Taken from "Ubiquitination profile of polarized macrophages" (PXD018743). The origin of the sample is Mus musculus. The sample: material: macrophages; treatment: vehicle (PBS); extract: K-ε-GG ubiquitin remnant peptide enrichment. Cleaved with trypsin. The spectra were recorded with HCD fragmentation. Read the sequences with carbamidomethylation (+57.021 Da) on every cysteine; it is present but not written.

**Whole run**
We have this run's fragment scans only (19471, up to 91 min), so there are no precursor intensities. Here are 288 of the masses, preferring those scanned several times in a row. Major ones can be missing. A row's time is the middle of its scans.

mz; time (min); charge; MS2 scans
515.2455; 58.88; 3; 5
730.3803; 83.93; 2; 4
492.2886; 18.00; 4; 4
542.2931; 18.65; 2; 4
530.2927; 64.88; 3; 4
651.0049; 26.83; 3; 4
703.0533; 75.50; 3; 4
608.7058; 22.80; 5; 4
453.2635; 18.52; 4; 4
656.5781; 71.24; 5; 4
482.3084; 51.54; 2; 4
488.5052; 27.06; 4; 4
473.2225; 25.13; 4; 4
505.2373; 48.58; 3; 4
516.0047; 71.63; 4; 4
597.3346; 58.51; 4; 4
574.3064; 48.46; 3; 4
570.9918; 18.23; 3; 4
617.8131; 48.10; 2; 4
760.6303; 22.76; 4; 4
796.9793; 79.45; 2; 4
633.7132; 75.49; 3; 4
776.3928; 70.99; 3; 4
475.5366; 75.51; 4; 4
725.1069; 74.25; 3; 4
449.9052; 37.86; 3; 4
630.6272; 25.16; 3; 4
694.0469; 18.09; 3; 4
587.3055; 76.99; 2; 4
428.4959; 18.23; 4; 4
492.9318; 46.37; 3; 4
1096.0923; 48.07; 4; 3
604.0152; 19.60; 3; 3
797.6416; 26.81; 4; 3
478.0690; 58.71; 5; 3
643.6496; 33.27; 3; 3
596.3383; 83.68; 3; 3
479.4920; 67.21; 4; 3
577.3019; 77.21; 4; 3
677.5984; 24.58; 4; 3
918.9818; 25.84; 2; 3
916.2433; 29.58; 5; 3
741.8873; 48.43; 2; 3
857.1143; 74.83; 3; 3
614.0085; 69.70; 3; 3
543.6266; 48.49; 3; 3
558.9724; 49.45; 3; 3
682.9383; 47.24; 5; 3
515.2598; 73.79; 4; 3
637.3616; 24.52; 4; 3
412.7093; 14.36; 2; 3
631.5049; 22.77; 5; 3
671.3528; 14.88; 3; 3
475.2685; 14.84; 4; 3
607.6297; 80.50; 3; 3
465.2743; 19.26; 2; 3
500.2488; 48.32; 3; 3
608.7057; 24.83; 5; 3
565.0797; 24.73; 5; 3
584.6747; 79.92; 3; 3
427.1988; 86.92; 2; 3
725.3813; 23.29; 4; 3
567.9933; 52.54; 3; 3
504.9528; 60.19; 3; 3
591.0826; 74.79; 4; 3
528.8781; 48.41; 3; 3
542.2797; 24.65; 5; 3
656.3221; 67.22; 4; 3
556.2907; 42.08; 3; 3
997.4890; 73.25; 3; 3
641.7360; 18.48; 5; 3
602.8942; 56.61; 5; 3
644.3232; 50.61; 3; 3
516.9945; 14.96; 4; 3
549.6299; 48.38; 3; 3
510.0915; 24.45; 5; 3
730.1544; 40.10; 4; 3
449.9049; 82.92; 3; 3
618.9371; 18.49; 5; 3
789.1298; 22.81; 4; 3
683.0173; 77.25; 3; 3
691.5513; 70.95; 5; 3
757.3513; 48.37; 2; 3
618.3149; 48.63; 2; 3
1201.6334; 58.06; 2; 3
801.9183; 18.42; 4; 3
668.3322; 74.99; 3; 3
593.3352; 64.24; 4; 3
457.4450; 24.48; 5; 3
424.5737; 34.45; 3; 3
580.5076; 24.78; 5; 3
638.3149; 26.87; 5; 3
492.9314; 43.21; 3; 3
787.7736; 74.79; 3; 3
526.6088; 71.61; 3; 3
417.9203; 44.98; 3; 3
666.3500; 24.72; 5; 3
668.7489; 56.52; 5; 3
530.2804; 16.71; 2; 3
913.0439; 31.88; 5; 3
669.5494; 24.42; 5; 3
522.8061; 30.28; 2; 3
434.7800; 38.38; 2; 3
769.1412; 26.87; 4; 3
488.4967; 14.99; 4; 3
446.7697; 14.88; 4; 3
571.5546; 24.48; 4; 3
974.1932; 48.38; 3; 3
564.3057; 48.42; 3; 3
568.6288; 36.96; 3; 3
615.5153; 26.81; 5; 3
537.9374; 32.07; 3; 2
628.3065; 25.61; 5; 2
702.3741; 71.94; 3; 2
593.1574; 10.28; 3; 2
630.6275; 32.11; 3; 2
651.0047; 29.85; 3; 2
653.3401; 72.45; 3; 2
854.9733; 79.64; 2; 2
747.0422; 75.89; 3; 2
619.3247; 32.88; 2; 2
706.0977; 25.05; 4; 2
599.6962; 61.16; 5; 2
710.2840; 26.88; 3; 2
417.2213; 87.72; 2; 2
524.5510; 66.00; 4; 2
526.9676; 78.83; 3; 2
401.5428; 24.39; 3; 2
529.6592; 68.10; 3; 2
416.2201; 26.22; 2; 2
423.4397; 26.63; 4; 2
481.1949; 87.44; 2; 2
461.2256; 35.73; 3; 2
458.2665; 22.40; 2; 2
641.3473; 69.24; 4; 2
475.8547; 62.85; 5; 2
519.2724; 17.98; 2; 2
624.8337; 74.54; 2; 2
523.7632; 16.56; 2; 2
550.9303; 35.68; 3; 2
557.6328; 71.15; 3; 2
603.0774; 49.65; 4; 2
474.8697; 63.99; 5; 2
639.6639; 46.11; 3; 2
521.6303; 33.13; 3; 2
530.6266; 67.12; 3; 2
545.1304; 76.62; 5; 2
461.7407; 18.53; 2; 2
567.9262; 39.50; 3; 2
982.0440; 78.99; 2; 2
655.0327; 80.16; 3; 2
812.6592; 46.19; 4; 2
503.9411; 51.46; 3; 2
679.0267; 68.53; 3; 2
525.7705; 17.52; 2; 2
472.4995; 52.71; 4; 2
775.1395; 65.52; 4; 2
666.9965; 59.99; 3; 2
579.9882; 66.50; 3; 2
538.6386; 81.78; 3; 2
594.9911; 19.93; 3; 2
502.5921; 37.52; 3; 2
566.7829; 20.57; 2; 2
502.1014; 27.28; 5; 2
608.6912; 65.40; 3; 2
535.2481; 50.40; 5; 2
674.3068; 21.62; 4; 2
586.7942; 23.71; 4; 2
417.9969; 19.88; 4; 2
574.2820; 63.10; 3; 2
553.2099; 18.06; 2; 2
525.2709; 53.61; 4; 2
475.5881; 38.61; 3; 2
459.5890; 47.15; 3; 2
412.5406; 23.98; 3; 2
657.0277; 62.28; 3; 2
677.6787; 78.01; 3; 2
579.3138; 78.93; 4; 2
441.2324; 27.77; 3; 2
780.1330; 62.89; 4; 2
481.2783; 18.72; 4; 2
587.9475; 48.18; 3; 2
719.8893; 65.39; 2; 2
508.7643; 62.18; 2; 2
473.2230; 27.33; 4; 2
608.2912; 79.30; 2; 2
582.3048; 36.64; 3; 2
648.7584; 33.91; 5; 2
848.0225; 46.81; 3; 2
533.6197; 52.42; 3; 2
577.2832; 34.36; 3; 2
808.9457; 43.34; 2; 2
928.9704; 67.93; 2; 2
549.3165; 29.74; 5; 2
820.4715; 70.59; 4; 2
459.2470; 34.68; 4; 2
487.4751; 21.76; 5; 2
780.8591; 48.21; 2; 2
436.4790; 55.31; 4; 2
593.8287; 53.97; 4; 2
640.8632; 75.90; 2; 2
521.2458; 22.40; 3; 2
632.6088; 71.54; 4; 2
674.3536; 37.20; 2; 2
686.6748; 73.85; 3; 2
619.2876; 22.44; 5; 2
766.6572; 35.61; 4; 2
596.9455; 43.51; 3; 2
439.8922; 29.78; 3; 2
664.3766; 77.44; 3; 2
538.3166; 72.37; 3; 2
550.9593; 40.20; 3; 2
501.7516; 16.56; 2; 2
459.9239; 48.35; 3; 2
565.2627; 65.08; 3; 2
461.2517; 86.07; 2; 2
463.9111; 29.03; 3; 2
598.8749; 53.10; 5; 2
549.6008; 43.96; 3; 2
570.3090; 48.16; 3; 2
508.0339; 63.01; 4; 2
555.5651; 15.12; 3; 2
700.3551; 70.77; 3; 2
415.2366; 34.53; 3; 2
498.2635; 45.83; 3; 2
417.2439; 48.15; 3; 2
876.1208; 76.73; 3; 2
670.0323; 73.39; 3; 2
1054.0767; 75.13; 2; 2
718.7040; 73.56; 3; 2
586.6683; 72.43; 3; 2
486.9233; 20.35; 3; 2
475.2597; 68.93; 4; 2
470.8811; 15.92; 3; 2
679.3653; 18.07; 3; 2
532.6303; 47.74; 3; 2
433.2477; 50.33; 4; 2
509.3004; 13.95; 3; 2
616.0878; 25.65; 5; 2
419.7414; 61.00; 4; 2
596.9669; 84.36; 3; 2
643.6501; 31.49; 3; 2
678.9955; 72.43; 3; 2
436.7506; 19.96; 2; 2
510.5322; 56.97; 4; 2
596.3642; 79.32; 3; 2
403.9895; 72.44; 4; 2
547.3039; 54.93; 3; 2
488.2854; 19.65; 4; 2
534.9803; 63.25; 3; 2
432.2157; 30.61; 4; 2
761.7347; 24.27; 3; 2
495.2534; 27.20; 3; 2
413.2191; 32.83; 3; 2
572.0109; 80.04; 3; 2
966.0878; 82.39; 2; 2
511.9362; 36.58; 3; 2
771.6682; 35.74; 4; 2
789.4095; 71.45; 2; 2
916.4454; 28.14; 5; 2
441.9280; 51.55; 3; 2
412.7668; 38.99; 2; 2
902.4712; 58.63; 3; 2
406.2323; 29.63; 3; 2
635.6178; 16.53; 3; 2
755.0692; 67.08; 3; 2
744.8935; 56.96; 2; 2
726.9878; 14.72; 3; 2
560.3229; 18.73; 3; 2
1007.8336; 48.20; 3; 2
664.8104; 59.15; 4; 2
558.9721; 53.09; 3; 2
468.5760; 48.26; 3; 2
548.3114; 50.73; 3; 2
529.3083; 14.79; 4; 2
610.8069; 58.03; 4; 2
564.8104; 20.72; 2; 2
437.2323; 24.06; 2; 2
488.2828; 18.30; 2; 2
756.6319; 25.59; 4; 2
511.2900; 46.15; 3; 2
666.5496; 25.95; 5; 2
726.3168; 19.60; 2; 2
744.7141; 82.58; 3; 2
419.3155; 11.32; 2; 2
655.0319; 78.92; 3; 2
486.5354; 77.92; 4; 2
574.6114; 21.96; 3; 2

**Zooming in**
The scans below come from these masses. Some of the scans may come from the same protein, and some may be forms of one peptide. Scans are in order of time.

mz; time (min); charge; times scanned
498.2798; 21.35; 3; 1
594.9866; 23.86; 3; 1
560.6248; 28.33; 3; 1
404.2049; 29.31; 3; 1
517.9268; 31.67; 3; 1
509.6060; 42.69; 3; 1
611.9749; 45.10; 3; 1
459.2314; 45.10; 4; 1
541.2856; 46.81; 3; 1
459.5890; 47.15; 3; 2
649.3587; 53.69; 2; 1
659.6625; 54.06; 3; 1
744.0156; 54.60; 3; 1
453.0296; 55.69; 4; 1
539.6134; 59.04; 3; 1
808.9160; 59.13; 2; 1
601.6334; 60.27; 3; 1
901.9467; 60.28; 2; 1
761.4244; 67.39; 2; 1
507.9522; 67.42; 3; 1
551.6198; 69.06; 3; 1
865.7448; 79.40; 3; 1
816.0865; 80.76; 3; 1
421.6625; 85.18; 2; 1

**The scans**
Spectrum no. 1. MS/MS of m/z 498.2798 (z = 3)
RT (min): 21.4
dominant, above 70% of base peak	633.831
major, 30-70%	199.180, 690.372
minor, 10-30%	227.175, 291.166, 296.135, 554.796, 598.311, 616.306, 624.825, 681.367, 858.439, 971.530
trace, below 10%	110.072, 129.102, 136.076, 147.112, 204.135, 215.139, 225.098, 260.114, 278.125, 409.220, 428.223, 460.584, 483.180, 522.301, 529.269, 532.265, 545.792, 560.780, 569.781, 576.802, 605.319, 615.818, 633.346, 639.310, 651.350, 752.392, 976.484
Marked peaks: [(110.072, "imm. H"), (129.102, "y1-H2O"), (147.112, "y1"), (199.180, "a2"), (204.135, "y2"), (225.098, "int SH"), (227.175, "b2"), (278.125, "int ASH-H2O"), (291.166, "y3"), (296.135, "int ASH"), (409.220, "int LASH"), (428.223, "y4"), (460.584, "y12(3+)"), (522.301, "b5"), (529.269, "y5"), (545.792, "y9-H2O(2+)"), (554.796, "y9(2+)"), (598.311, "y10(2+)"), (616.306, "y6"), (624.825, "y11-H2O(2+)"), (633.831, "y11(2+)"), (681.367, "y12-H2O(2+)"), (690.372, "y12(2+)"), (858.439, "y7"), (971.530, "y8")]
Interpretation: LLASHLK[GG]STHSGK
Certainty: 0.99
Other possibilities: none found
Source protein: Adenine phosphoribosyltransferase (Aprt, P08030)

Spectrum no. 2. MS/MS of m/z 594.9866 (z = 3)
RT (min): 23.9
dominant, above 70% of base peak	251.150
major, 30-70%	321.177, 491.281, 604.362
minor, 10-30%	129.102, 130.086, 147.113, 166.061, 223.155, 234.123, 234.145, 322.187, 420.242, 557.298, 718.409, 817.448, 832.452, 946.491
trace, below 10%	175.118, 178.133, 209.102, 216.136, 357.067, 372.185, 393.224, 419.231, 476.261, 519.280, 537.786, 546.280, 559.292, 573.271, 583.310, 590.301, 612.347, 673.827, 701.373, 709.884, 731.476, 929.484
Marked peaks: [(129.102, "y1-H2O"), (130.086, "y1-NH3"), (147.113, "y1"), (209.102, "int HA"), (216.136, "y2-H2O"), (223.155, "a2"), (234.145, "y2"), (251.150, "b2"), (321.177, "y3"), (322.187, "b3"), (393.224, "b4"), (419.231, "b7(2+)"), (420.242, "y4"), (491.281, "y5"), (590.301, "b10(2+)"), (604.362, "y6"), (718.409, "y7"), (832.452, "y8"), (946.491, "y9")]
Interpretation: LHAATTK[GG]NNNLAVSSK
Certainty: 0.99
Other possibilities: none found
Source protein: V-type proton ATPase subunit C 1 (Atp6v1c1, Q9Z1G3)

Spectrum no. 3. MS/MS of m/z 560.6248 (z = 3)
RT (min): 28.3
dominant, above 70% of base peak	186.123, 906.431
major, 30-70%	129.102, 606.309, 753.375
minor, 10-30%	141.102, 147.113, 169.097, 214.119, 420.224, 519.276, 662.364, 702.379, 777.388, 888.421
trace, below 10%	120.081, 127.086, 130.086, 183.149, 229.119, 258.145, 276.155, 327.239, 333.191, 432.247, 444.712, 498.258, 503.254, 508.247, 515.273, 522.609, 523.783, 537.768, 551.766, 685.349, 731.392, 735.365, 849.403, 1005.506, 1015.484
Marked peaks: [(120.081, "imm. F"), (129.102, "y1-H2O"), (130.086, "y1-NH3"), (147.113, "y1"), (258.145, "y2-H2O"), (276.155, "y2"), (327.239, "b3"), (432.247, "y4"), (498.258, "y8(2+)"), (519.276, "y5"), (606.309, "y6"), (685.349, "b6"), (735.365, "y7-H2O"), (753.375, "y7")]
Interpretation: KVVENDK[GG]FSSGVEK
Certainty: 0.99
Other possibilities: none found
Source protein: Antizyme inhibitor 1 (Azin1, O35484)

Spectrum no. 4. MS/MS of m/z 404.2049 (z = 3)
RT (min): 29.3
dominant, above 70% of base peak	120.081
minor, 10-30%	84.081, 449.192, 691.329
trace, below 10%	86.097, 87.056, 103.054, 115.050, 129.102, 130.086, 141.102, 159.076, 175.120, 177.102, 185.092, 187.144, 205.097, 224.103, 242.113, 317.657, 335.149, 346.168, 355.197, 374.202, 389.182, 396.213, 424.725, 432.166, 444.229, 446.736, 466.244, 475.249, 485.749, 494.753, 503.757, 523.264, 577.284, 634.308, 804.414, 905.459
Marked peaks: [(86.097, "imm. L/I"), (87.056, "imm. N"), (120.081, "imm. F"), (159.076, "int GT"), (175.120, "y1"), (177.102, "a2"), (205.097, "b2"), (335.149, "y2"), (346.168, "y4(2+)"), (389.182, "b4-H2O"), (432.166, "y3-NH3"), (444.229, "y6-H2O(2+)"), (449.192, "y3"), (494.753, "y7-H2O(2+)"), (503.757, "y7(2+)"), (523.264, "y8-H2O(2+)"), (691.329, "y4"), (804.414, "y5"), (905.459, "y6")]
Interpretation: FGTTLK[GG]NCR
Certainty: 0.99
Other possibilities: none found
Source protein: Antizyme inhibitor 1 (Azin1, O35484)

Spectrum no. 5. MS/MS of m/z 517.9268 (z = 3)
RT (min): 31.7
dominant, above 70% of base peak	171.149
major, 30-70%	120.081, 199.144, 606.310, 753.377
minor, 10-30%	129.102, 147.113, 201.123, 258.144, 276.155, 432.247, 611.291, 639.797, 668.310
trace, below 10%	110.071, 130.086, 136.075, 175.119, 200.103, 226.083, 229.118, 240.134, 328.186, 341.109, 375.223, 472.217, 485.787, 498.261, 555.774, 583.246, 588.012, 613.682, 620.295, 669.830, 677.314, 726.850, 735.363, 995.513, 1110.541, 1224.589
Against scan 3, the neutral mass is about 128.09 Da lighter. Shared peaks include that scan's y1, y2, y4, y6, y7 and y8(2+). Moved by the same mass: that scan's b3 to 199.144 (b2 here).
Marked peaks: [(120.081, "imm. F"), (129.102, "y1-H2O"), (130.086, "y1-NH3"), (147.113, "y1"), (171.149, "a2"), (199.144, "b2"), (201.123, "int VE-CO"), (229.118, "int VE"), (258.144, "y2-H2O"), (276.155, "y2"), (328.186, "b3"), (375.223, "y3"), (432.247, "y4"), (472.217, "int NDK[GG]"), (498.261, "y8(2+)"), (555.774, "y9(2+)"), (606.310, "y6"), (668.310, "y11-H2O(2+)"), (677.314, "y11(2+)"), (726.850, "y12(2+)"), (735.363, "y7-H2O"), (753.377, "y7"), (995.513, "y8"), (1110.541, "y9"), (1224.589, "y10")]
Interpretation: VVENDK[GG]FSSGVEK
Certainty: 0.99
Other possibilities: none found
Source protein: Antizyme inhibitor 1 (Azin1, O35484)

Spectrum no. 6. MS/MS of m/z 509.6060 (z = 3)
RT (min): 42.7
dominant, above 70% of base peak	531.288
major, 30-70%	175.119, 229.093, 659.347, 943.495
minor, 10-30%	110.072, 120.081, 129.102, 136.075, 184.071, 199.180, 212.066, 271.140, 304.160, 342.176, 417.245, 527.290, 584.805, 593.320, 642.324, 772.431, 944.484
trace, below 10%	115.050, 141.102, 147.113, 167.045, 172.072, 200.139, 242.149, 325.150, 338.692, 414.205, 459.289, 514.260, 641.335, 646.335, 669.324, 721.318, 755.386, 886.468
Marked peaks: [(172.072, "int GN"), (175.119, "y1"), (212.066, "b2-NH3"), (229.093, "b2"), (242.149, "int LQ"), (304.160, "y2"), (325.150, "b3-NH3"), (342.176, "b3"), (417.245, "y3"), (514.260, "y4-NH3"), (527.290, "int NLK[GG]G"), (531.288, "y4"), (584.805, "y9-NH3(2+)"), (593.320, "y9(2+)"), (641.335, "b5"), (642.324, "y5-NH3"), (659.347, "y5"), (772.431, "y6"), (886.468, "y7"), (943.495, "y8")]
Interpretation: NNLK[GG]GNLQNLER
Certainty: 0.99
Other possibilities: none found
Source protein: V-type proton ATPase subunit C 1 (Atp6v1c1, Q9Z1G3)

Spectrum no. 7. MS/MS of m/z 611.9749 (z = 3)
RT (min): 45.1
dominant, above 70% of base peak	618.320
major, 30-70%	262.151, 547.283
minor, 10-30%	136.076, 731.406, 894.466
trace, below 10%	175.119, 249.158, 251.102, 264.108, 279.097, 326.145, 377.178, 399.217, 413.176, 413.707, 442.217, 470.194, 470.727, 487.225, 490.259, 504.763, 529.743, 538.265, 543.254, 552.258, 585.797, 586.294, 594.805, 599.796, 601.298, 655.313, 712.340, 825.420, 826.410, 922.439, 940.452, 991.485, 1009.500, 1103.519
Marked peaks: [(136.076, "imm. Y"), (175.119, "y1"), (251.102, "int DY-CO"), (262.151, "y2"), (279.097, "int DY"), (326.145, "b3"), (377.178, "y3"), (413.176, "b4"), (470.194, "b5"), (470.727, "b8(2+)"), (490.259, "y4"), (543.254, "b9-H2O(2+)"), (547.283, "y5"), (552.258, "b9(2+)"), (599.796, "b10-H2O(2+)"), (601.298, "y6-NH3"), (618.320, "y6"), (712.340, "b6"), (731.406, "y7"), (825.420, "b7"), (894.466, "y8"), (922.439, "b8-H2O"), (940.452, "b8"), (991.485, "y9-H2O"), (1009.500, "y9"), (1103.519, "b9")]
Interpretation: STHSGK[GG]IDYIAGLDSR
Certainty: 0.99
Other possibilities: none found
Source protein: Adenine phosphoribosyltransferase (Aprt, P08030)

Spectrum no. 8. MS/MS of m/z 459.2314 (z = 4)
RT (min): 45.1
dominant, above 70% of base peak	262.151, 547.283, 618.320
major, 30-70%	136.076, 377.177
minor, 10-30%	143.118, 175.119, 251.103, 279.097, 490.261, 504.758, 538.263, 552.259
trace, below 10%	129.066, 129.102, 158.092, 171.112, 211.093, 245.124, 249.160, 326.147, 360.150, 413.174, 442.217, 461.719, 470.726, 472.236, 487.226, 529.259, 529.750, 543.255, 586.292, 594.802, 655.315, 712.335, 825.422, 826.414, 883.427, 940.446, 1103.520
Same neutral mass as scan 7, in a different charge state and at about the same time. Recurring here: that scan's b9, b9(2+), y1, y2, y3, y4, y5 and y6.
Marked peaks: [(129.066, "int AG"), (136.076, "imm. Y"), (143.118, "int GL-CO"), (158.092, "y1-NH3"), (171.112, "int GL"), (175.119, "y1"), (245.124, "y2-NH3"), (251.103, "int DY-CO"), (262.151, "y2"), (279.097, "int DY"), (326.147, "b3"), (360.150, "y3-NH3"), (377.177, "y3"), (413.174, "b4"), (461.719, "b8-H2O(2+)"), (470.726, "b8(2+)"), (490.261, "y4"), (543.255, "b9-H2O(2+)"), (547.283, "y5"), (552.259, "b9(2+)"), (618.320, "y6"), (712.335, "b6"), (825.422, "b7"), (940.446, "b8"), (1103.520, "b9")]
Interpretation: STHSGK[GG]IDYIAGLDSR
Certainty: 0.99
Other possibilities: none found
Source protein: Adenine phosphoribosyltransferase (Aprt, P08030)

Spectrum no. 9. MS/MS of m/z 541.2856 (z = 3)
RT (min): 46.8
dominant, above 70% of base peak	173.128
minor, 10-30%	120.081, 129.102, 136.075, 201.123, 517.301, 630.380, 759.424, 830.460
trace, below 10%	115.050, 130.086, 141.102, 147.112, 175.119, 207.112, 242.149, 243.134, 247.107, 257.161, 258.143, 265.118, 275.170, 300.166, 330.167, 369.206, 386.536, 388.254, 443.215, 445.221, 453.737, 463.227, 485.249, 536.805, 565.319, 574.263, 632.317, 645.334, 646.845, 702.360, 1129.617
Marked peaks: [(129.102, "y1-H2O"), (130.086, "y1-NH3"), (136.075, "imm. Y"), (147.112, "y1"), (173.128, "a2"), (201.123, "b2"), (242.149, "int IQ"), (243.134, "int LE"), (257.161, "y2-H2O"), (258.143, "y2-NH3"), (275.170, "y2"), (300.166, "int GK[GG]"), (330.167, "b3"), (388.254, "y3"), (443.215, "int AELE"), (463.227, "int YGK[GG]"), (517.301, "y4"), (536.805, "y8(2+)"), (565.319, "y9(2+)"), (630.380, "y5"), (646.845, "y10(2+)"), (702.360, "y11-H2O(2+)"), (759.424, "y6"), (830.460, "y7"), (1129.617, "y9")]
Interpretation: SLEYGK[GG]AELEIQK
Certainty: 0.99
Other possibilities: none found
Source protein: Adenine phosphoribosyltransferase (Aprt, P08030)

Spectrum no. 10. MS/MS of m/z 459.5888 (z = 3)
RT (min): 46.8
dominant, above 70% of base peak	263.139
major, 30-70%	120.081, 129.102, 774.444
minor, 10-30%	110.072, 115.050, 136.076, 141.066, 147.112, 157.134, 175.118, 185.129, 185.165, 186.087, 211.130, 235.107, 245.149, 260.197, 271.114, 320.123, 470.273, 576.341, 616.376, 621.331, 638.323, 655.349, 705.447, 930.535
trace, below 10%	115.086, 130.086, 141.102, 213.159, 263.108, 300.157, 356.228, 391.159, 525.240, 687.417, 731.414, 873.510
Marked peaks: [(120.081, "imm. F"), (129.102, "y1-H2O"), (130.086, "y1-NH3"), (147.112, "y1"), (157.134, "a2"), (185.129, "b2"), (260.197, "y2"), (300.157, "b3"), (320.123, "int DFG"), (356.228, "y3-H2O"), (391.159, "int ADFG"), (470.273, "int K[GG]NL"), (616.376, "y4"), (687.417, "y5"), (774.444, "y6"), (873.510, "y7"), (930.535, "y8")]
Interpretation: LADFGVSAK[GG]NLK
Certainty: 0.99
Other possibilities: none found
Source protein: Serine/threonine-protein kinase 10 (Stk10, O55098)

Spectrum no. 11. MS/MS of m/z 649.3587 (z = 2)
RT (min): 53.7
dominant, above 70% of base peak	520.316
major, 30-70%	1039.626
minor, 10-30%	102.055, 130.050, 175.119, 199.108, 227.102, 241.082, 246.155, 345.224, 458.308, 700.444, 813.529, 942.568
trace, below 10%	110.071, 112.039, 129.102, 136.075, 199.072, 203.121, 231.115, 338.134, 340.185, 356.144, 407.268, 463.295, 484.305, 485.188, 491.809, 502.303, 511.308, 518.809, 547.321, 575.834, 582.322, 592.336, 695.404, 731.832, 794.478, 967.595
Marked peaks: [(102.055, "a1"), (130.050, "b1"), (175.119, "y1"), (199.108, "int EP-CO"), (227.102, "int EP"), (241.082, "b2-H2O"), (246.155, "y2"), (338.134, "b3-H2O"), (340.185, "int PEL"), (345.224, "y3"), (356.144, "b3"), (407.268, "y6(2+)"), (458.308, "y4"), (485.188, "b4"), (511.308, "y8-H2O(2+)"), (520.316, "y8(2+)"), (575.834, "y9-H2O(2+)"), (582.322, "int PELK[GG]"), (695.404, "int PELK[GG]L"), (700.444, "y5"), (794.478, "int PELK[GG]LV"), (813.529, "y6"), (942.568, "y7"), (1039.626, "y8")]
Interpretation: [Acetyl]-SEPELK[GG]LVAR
Certainty: 0.99
Other possibilities: none found
Source protein: Adenine phosphoribosyltransferase (Aprt, P08030)

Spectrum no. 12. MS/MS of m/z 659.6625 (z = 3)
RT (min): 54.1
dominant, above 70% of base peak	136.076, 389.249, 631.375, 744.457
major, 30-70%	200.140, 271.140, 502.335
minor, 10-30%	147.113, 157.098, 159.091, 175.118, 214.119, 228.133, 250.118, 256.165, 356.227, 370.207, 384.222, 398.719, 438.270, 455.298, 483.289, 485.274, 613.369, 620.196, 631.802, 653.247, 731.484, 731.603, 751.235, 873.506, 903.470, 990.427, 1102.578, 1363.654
Marked peaks: [(147.113, "y1"), (157.098, "b2"), (200.140, "int NI-CO"), (214.119, "int VN"), (228.133, "int NI"), (256.165, "b3"), (271.140, "int GVN"), (356.227, "int LK[GG]"), (370.207, "b4"), (384.222, "int GVNI"), (389.249, "y2"), (455.298, "a5"), (483.289, "b5"), (485.274, "y7-H2O(2+)"), (502.335, "y3"), (613.369, "y4-H2O"), (631.375, "y4"), (631.802, "y9(2+)"), (744.457, "y5"), (873.506, "y6"), (990.427, "b9"), (1102.578, "y8"), (1363.654, "y10")]
Interpretation: VGVNIMTCDNEIELK[GG]K
Certainty: 0.99
Other possibilities: none found
Source protein: Antizyme inhibitor 1 (Azin1, O35484)

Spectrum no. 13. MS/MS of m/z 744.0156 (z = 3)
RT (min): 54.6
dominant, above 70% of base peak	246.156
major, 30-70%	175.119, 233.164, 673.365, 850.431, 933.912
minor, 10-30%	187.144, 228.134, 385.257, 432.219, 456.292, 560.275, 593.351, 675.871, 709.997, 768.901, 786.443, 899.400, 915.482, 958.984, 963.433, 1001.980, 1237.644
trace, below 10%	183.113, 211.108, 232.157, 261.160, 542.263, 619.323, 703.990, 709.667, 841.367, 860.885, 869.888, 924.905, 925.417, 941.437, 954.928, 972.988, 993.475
Marked peaks: nothing assigned
Interpretation: unidentified

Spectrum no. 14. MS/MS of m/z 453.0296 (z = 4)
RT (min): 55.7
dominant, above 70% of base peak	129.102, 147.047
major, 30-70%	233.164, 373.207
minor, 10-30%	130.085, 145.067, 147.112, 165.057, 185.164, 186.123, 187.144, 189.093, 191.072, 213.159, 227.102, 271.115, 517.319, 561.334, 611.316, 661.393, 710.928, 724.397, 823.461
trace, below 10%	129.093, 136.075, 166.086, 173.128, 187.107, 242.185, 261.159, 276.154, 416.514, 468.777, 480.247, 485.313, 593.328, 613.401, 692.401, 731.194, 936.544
Marked peaks: [(129.102, "y1-H2O"), (130.085, "y1-NH3"), (147.112, "y1"), (185.164, "int LV-CO"), (186.123, "b3-H2O(2+)"), (187.107, "y3(2+)"), (213.159, "int LV"), (227.102, "int PE"), (233.164, "a2"), (242.185, "int LK"), (261.159, "b2"), (276.154, "y2"), (373.207, "y3"), (468.777, "y8(2+)"), (485.313, "b9-NH3(2+)"), (561.334, "y10(2+)"), (611.316, "y5"), (661.393, "y12(2+)"), (710.928, "y13(2+)"), (724.397, "y6"), (823.461, "y7"), (936.544, "y8")]
Interpretation: FLKVSLGKLVLTHPEK
Certainty: 0.99
Other possibilities: none found
Source protein: Protein disulfide-isomerase A4 (Pdia4, P08003)

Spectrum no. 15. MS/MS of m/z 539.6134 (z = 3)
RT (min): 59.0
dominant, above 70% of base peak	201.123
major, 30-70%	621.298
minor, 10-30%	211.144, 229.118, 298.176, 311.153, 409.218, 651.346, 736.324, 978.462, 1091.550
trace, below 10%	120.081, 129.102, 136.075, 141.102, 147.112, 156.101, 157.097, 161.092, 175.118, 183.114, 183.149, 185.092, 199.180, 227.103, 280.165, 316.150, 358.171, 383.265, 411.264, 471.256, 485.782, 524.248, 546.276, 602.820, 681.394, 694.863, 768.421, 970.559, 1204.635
Marked peaks: [(120.081, "imm. F"), (157.097, "int SP-CO"), (175.118, "y1"), (183.149, "int PL-CO"), (185.092, "int SP"), (201.123, "a2"), (211.144, "int PL"), (229.118, "b2"), (280.165, "int ISP-H2O"), (298.176, "int ISP"), (311.153, "y5(2+)"), (316.150, "b3"), (358.171, "int K[GG]D"), (409.218, "y3"), (471.256, "int LK[GG]D"), (524.248, "y4"), (546.276, "y8(2+)"), (602.820, "y9(2+)"), (621.298, "y5"), (651.346, "y10(2+)"), (681.394, "int PLLK[GG]D"), (694.863, "y11(2+)"), (736.324, "y6"), (978.462, "y7"), (1091.550, "y8"), (1204.635, "y9")]
Interpretation: DISPLLK[GG]DPDSFR
Certainty: 0.99
Other possibilities: none found
Source protein: Adenine phosphoribosyltransferase (Aprt, P08030)

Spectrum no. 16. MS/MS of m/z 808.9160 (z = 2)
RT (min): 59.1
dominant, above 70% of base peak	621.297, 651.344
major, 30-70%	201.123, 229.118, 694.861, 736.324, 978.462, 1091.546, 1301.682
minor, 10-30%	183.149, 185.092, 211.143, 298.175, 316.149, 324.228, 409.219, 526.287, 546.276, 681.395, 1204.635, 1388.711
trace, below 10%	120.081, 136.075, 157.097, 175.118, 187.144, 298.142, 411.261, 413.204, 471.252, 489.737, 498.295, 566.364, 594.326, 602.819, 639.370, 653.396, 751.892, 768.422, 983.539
Same neutral mass as scan 15, in a different charge state and at about the same time. The peaks in common include that scan's y6, y7, y8, y8(2+), y9, y9(2+), y10(2+) and y11(2+).
Marked peaks: [(120.081, "imm. F"), (157.097, "int SP-CO"), (175.118, "y1"), (183.149, "int PL-CO"), (185.092, "int SP"), (201.123, "a2"), (211.143, "int PL"), (229.118, "b2"), (298.142, "b3-H2O"), (298.175, "int ISP"), (316.149, "b3"), (324.228, "int PLL"), (409.219, "y3"), (411.261, "int ISPL"), (413.204, "b4"), (471.252, "int LK[GG]D"), (489.737, "y7(2+)"), (498.295, "a5"), (526.287, "b5"), (546.276, "y8(2+)"), (566.364, "int PLLK[GG]"), (602.819, "y9(2+)"), (621.297, "y5"), (639.370, "b6"), (651.344, "y10(2+)"), (681.395, "int PLLK[GG]D"), (694.861, "y11(2+)"), (736.324, "y6"), (978.462, "y7"), (1091.546, "y8"), (1204.635, "y9"), (1301.682, "y10"), (1388.711, "y11")]
Interpretation: DISPLLK[GG]DPDSFR
Certainty: 0.99
Other possibilities: none found
Source protein: Adenine phosphoribosyltransferase (Aprt, P08030)

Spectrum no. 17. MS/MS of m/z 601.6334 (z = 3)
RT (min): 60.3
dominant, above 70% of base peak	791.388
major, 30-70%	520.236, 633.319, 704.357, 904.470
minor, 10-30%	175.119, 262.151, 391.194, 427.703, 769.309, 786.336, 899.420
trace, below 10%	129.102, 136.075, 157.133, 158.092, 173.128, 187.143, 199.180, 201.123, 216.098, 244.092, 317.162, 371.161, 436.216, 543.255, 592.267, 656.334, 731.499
Marked peaks: [(158.092, "y1-NH3"), (173.128, "int LS-CO"), (175.119, "y1"), (201.123, "int LS"), (216.098, "a2"), (244.092, "b2"), (262.151, "y2"), (317.162, "y5(2+)"), (391.194, "y3"), (520.236, "y4"), (543.255, "int K[GG]DNA"), (633.319, "y5"), (704.357, "y6"), (769.309, "b6-NH3"), (786.336, "b6"), (791.388, "y7"), (899.420, "b7"), (904.470, "y8")]
Interpretation: NEK[GG]DNALLSAIEESR
Certainty: 0.99
Other possibilities: none found
Source protein: Nuclear pore complex protein Nup93 (Nup93, Q8BJ71)

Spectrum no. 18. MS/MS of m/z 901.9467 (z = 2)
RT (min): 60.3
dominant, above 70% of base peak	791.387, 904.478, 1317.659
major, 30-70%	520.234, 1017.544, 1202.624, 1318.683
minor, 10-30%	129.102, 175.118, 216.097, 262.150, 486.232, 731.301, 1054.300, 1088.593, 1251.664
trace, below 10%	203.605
Same neutral mass as scan 17, in a different charge state and at about the same time. Shared peaks include scan 17's y1, y2, y4, y7 and y8.
Marked peaks: [(175.118, "y1"), (216.097, "a2"), (262.150, "y2"), (486.232, "b3"), (520.234, "y4"), (791.387, "y7"), (904.478, "y8"), (1017.544, "y9"), (1088.593, "y10"), (1202.624, "y11"), (1317.659, "y12")]
Interpretation: NEK[GG]DNALLSAIEESR
Certainty: 0.99
Other possibilities: none found
Source protein: Nuclear pore complex protein Nup93 (Nup93, Q8BJ71)

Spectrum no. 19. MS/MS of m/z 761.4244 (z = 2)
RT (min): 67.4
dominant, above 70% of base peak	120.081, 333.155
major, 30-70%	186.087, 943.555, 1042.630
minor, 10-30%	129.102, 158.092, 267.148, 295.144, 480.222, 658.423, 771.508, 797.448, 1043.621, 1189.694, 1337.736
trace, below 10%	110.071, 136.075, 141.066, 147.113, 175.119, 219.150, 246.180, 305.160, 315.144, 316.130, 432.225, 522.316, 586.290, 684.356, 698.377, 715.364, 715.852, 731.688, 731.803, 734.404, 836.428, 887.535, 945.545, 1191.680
Marked peaks: [(120.081, "imm. F"), (129.102, "y1-H2O"), (147.113, "y1"), (158.092, "a2"), (186.087, "b2"), (246.180, "y2"), (267.148, "int FF-CO"), (295.144, "int FF"), (305.160, "a3"), (315.144, "b3-H2O"), (316.130, "b3-NH3"), (333.155, "b3"), (480.222, "b4"), (658.423, "y5"), (771.508, "y6"), (943.555, "y8"), (1042.630, "y9"), (1189.694, "y10")]
Interpretation: NAFFVGDLGK[GG]IVK
Certainty: 0.99
Other possibilities: none found
Source protein: Antizyme inhibitor 1 (Azin1, O35484)

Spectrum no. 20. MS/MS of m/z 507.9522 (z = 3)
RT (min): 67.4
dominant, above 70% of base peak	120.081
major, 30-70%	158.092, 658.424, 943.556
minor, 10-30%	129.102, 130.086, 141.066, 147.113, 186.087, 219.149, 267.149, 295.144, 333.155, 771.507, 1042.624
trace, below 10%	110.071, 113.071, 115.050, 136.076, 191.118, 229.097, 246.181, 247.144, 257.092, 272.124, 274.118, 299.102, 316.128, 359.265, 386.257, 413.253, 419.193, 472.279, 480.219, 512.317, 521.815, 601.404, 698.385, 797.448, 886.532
Same neutral mass as scan 19, at another charge and at about the same time. The peaks in common include that scan's b3, b4, y1, y2, y5, y6, y8 and y9.
Marked peaks: [(120.081, "imm. F"), (129.102, "y1-H2O"), (130.086, "y1-NH3"), (147.113, "y1"), (158.092, "a2"), (186.087, "b2"), (219.149, "int FV-CO"), (246.181, "y2"), (247.144, "int FV"), (267.149, "int FF-CO"), (272.124, "int VGD"), (295.144, "int FF"), (316.128, "b3-NH3"), (333.155, "b3"), (359.265, "y3"), (386.257, "y6(2+)"), (413.253, "int LGK[GG]"), (419.193, "int FVGD"), (472.279, "y8(2+)"), (480.219, "b4"), (512.317, "int GK[GG]IV"), (521.815, "y9(2+)"), (601.404, "y4"), (658.424, "y5"), (771.507, "y6"), (886.532, "y7"), (943.556, "y8"), (1042.624, "y9")]
Interpretation: NAFFVGDLGK[GG]IVK
Certainty: 0.99
Other possibilities: none found
Source protein: Antizyme inhibitor 1 (Azin1, O35484)

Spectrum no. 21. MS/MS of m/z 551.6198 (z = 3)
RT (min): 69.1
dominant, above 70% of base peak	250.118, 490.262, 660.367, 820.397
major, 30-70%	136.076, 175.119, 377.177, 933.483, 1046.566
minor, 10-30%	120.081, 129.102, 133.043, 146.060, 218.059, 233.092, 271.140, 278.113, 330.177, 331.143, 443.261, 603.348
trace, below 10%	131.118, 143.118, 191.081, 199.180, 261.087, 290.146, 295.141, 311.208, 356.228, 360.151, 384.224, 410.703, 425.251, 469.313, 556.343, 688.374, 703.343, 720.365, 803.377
Marked peaks: [(133.043, "imm. C(cam)"), (136.076, "imm. Y"), (175.119, "y1"), (218.059, "int CG"), (250.118, "a2"), (261.087, "b2-NH3"), (278.113, "b2"), (290.146, "y2"), (295.141, "b4-H2O(2+)"), (330.177, "int SK[GG]"), (331.143, "int LCG"), (356.228, "int K[GG]L"), (360.151, "y3-NH3"), (377.177, "y3"), (410.703, "y7(2+)"), (425.251, "int SK[GG]L-H2O"), (443.261, "int SK[GG]L"), (469.313, "int K[GG]LL"), (490.262, "y4"), (556.343, "int SK[GG]LL"), (603.348, "y5"), (660.367, "y6"), (688.374, "y11(2+)"), (703.343, "b5-NH3"), (720.365, "b5"), (803.377, "y7-NH3"), (820.397, "y7"), (933.483, "y8"), (1046.566, "y9")]
Interpretation: NYSK[GG]LLCGLLSDR
Certainty: 0.99
Other possibilities: none found
Source protein: Macrophage migration inhibitory factor (Mif, P34884)

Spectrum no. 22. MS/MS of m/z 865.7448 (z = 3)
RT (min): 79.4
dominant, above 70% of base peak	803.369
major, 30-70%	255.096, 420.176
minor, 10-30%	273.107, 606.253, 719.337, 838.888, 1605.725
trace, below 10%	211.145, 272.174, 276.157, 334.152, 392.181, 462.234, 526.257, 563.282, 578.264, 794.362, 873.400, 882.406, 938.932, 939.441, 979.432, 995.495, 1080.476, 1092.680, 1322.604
Marked peaks: [(255.096, "b2-H2O"), (273.107, "b2"), (276.157, "y2"), (334.152, "int FW"), (392.181, "a3"), (420.176, "b3"), (462.234, "y3"), (526.257, "int PGEK[GG]"), (563.282, "y4"), (578.264, "a4"), (606.253, "b4"), (719.337, "b5"), (794.362, "y12-H2O(2+)"), (803.369, "y12(2+)"), (838.888, "y13(2+)"), (873.400, "y14-H2O(2+)"), (882.406, "y14(2+)"), (938.932, "y15(2+)"), (939.441, "y15(2+) 13C"), (979.432, "y7"), (995.495, "y16(2+)"), (1080.476, "y8"), (1322.604, "y9"), (1605.725, "y12")]
Interpretation: [Acetyl]-TEFWLISAPGEK[GG]TCQQTWEK
Certainty: 0.99
Other possibilities: none found
Source protein: V-type proton ATPase subunit C 1 (Atp6v1c1, Q9Z1G3)

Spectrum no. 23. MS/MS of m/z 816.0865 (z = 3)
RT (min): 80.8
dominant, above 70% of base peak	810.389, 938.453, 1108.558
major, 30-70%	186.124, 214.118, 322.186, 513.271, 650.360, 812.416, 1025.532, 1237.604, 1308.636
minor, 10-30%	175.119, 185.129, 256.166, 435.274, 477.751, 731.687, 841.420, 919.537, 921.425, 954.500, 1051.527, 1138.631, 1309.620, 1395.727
Marked peaks: [(175.119, "y1"), (185.129, "int AL"), (186.124, "a2"), (214.118, "b2"), (256.166, "int AAL"), (322.186, "y2"), (435.274, "y3"), (477.751, "b9(2+)"), (513.271, "b10(2+)"), (650.360, "y6"), (810.389, "y7"), (841.420, "b8"), (921.425, "y8-NH3"), (938.453, "y8"), (954.500, "b9"), (1025.532, "b10"), (1051.527, "y9"), (1108.558, "y10"), (1138.631, "b11"), (1237.604, "y11"), (1308.636, "y12"), (1395.727, "b14")]
Interpretation: NVGGK[GG]EAALALAEGLQCGSALFR
Certainty: 0.99
Other possibilities: none found
Source protein: Deoxyhypusine hydroxylase (Dohh, Q99LN9)

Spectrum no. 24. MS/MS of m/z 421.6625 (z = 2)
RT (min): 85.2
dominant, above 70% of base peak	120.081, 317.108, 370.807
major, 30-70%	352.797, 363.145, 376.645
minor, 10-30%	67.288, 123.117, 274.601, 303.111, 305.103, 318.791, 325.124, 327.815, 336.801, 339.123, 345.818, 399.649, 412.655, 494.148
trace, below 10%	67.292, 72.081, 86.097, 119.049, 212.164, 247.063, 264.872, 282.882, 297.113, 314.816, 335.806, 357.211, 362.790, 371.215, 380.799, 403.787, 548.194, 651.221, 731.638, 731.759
Marked peaks: nothing assigned
Interpretation: none found

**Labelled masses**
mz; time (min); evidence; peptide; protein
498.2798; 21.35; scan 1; LLASHLK[GG]STHSGK; Aprt
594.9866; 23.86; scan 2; LHAATTK[GG]NNNLAVSSK; Atp6v1c1
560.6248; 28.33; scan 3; KVVENDK[GG]FSSGVEK; Azin1
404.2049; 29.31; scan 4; FGTTLK[GG]NCR; Azin1
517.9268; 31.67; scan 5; VVENDK[GG]FSSGVEK; Azin1
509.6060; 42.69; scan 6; NNLK[GG]GNLQNLER; Atp6v1c1
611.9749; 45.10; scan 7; STHSGK[GG]IDYIAGLDSR; Aprt
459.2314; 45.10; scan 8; STHSGK[GG]IDYIAGLDSR; Aprt
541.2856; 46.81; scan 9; SLEYGK[GG]AELEIQK; Aprt
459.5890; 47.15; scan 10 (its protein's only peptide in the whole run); LADFGVSAK[GG]NLK; Stk10 (rests on one peptide)
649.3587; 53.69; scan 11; [Acetyl]-SEPELK[GG]LVAR; Aprt
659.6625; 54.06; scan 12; VGVNIMTCDNEIELK[GG]K; Azin1
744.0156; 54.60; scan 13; no label; -
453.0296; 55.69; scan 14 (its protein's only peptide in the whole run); FLKVSLGKLVLTHPEK; Pdia4 (rests on one peptide)
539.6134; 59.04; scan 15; DISPLLK[GG]DPDSFR; Aprt
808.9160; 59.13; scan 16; DISPLLK[GG]DPDSFR; Aprt
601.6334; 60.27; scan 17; NEK[GG]DNALLSAIEESR; Nup93
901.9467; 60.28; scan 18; NEK[GG]DNALLSAIEESR; Nup93
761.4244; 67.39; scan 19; NAFFVGDLGK[GG]IVK; Azin1
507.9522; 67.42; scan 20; NAFFVGDLGK[GG]IVK; Azin1
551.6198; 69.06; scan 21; NYSK[GG]LLCGLLSDR; Mif
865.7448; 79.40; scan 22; [Acetyl]-TEFWLISAPGEK[GG]TCQQTWEK; Atp6v1c1
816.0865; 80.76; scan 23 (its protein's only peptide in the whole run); NVGGK[GG]EAALALAEGLQCGSALFR; Dohh (rests on one peptide)
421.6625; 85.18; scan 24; no label; -

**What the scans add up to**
- Scans 1, 7, 8, 9, 11, 15 and 16: 5 peptides of Adenine phosphoribosyltransferase (Aprt, P08030). These scans cover residues 2-11, 28-40, 45-67 and 102-114 of its 180 residues.
- Scans 2, 6 and 22: 3 peptides of V-type proton ATPase subunit C 1 (Atp6v1c1, Q9Z1G3). These scans cover residues 2-37 and 144-155 of its 382 residues.
- Scans 3, 4, 5, 12, 19 and 20: 5 peptides of Antizyme inhibitor 1 (Azin1, O35484). These scans cover residues 38-50, 126-141, 170-178 and 291-304 of its 448 residues.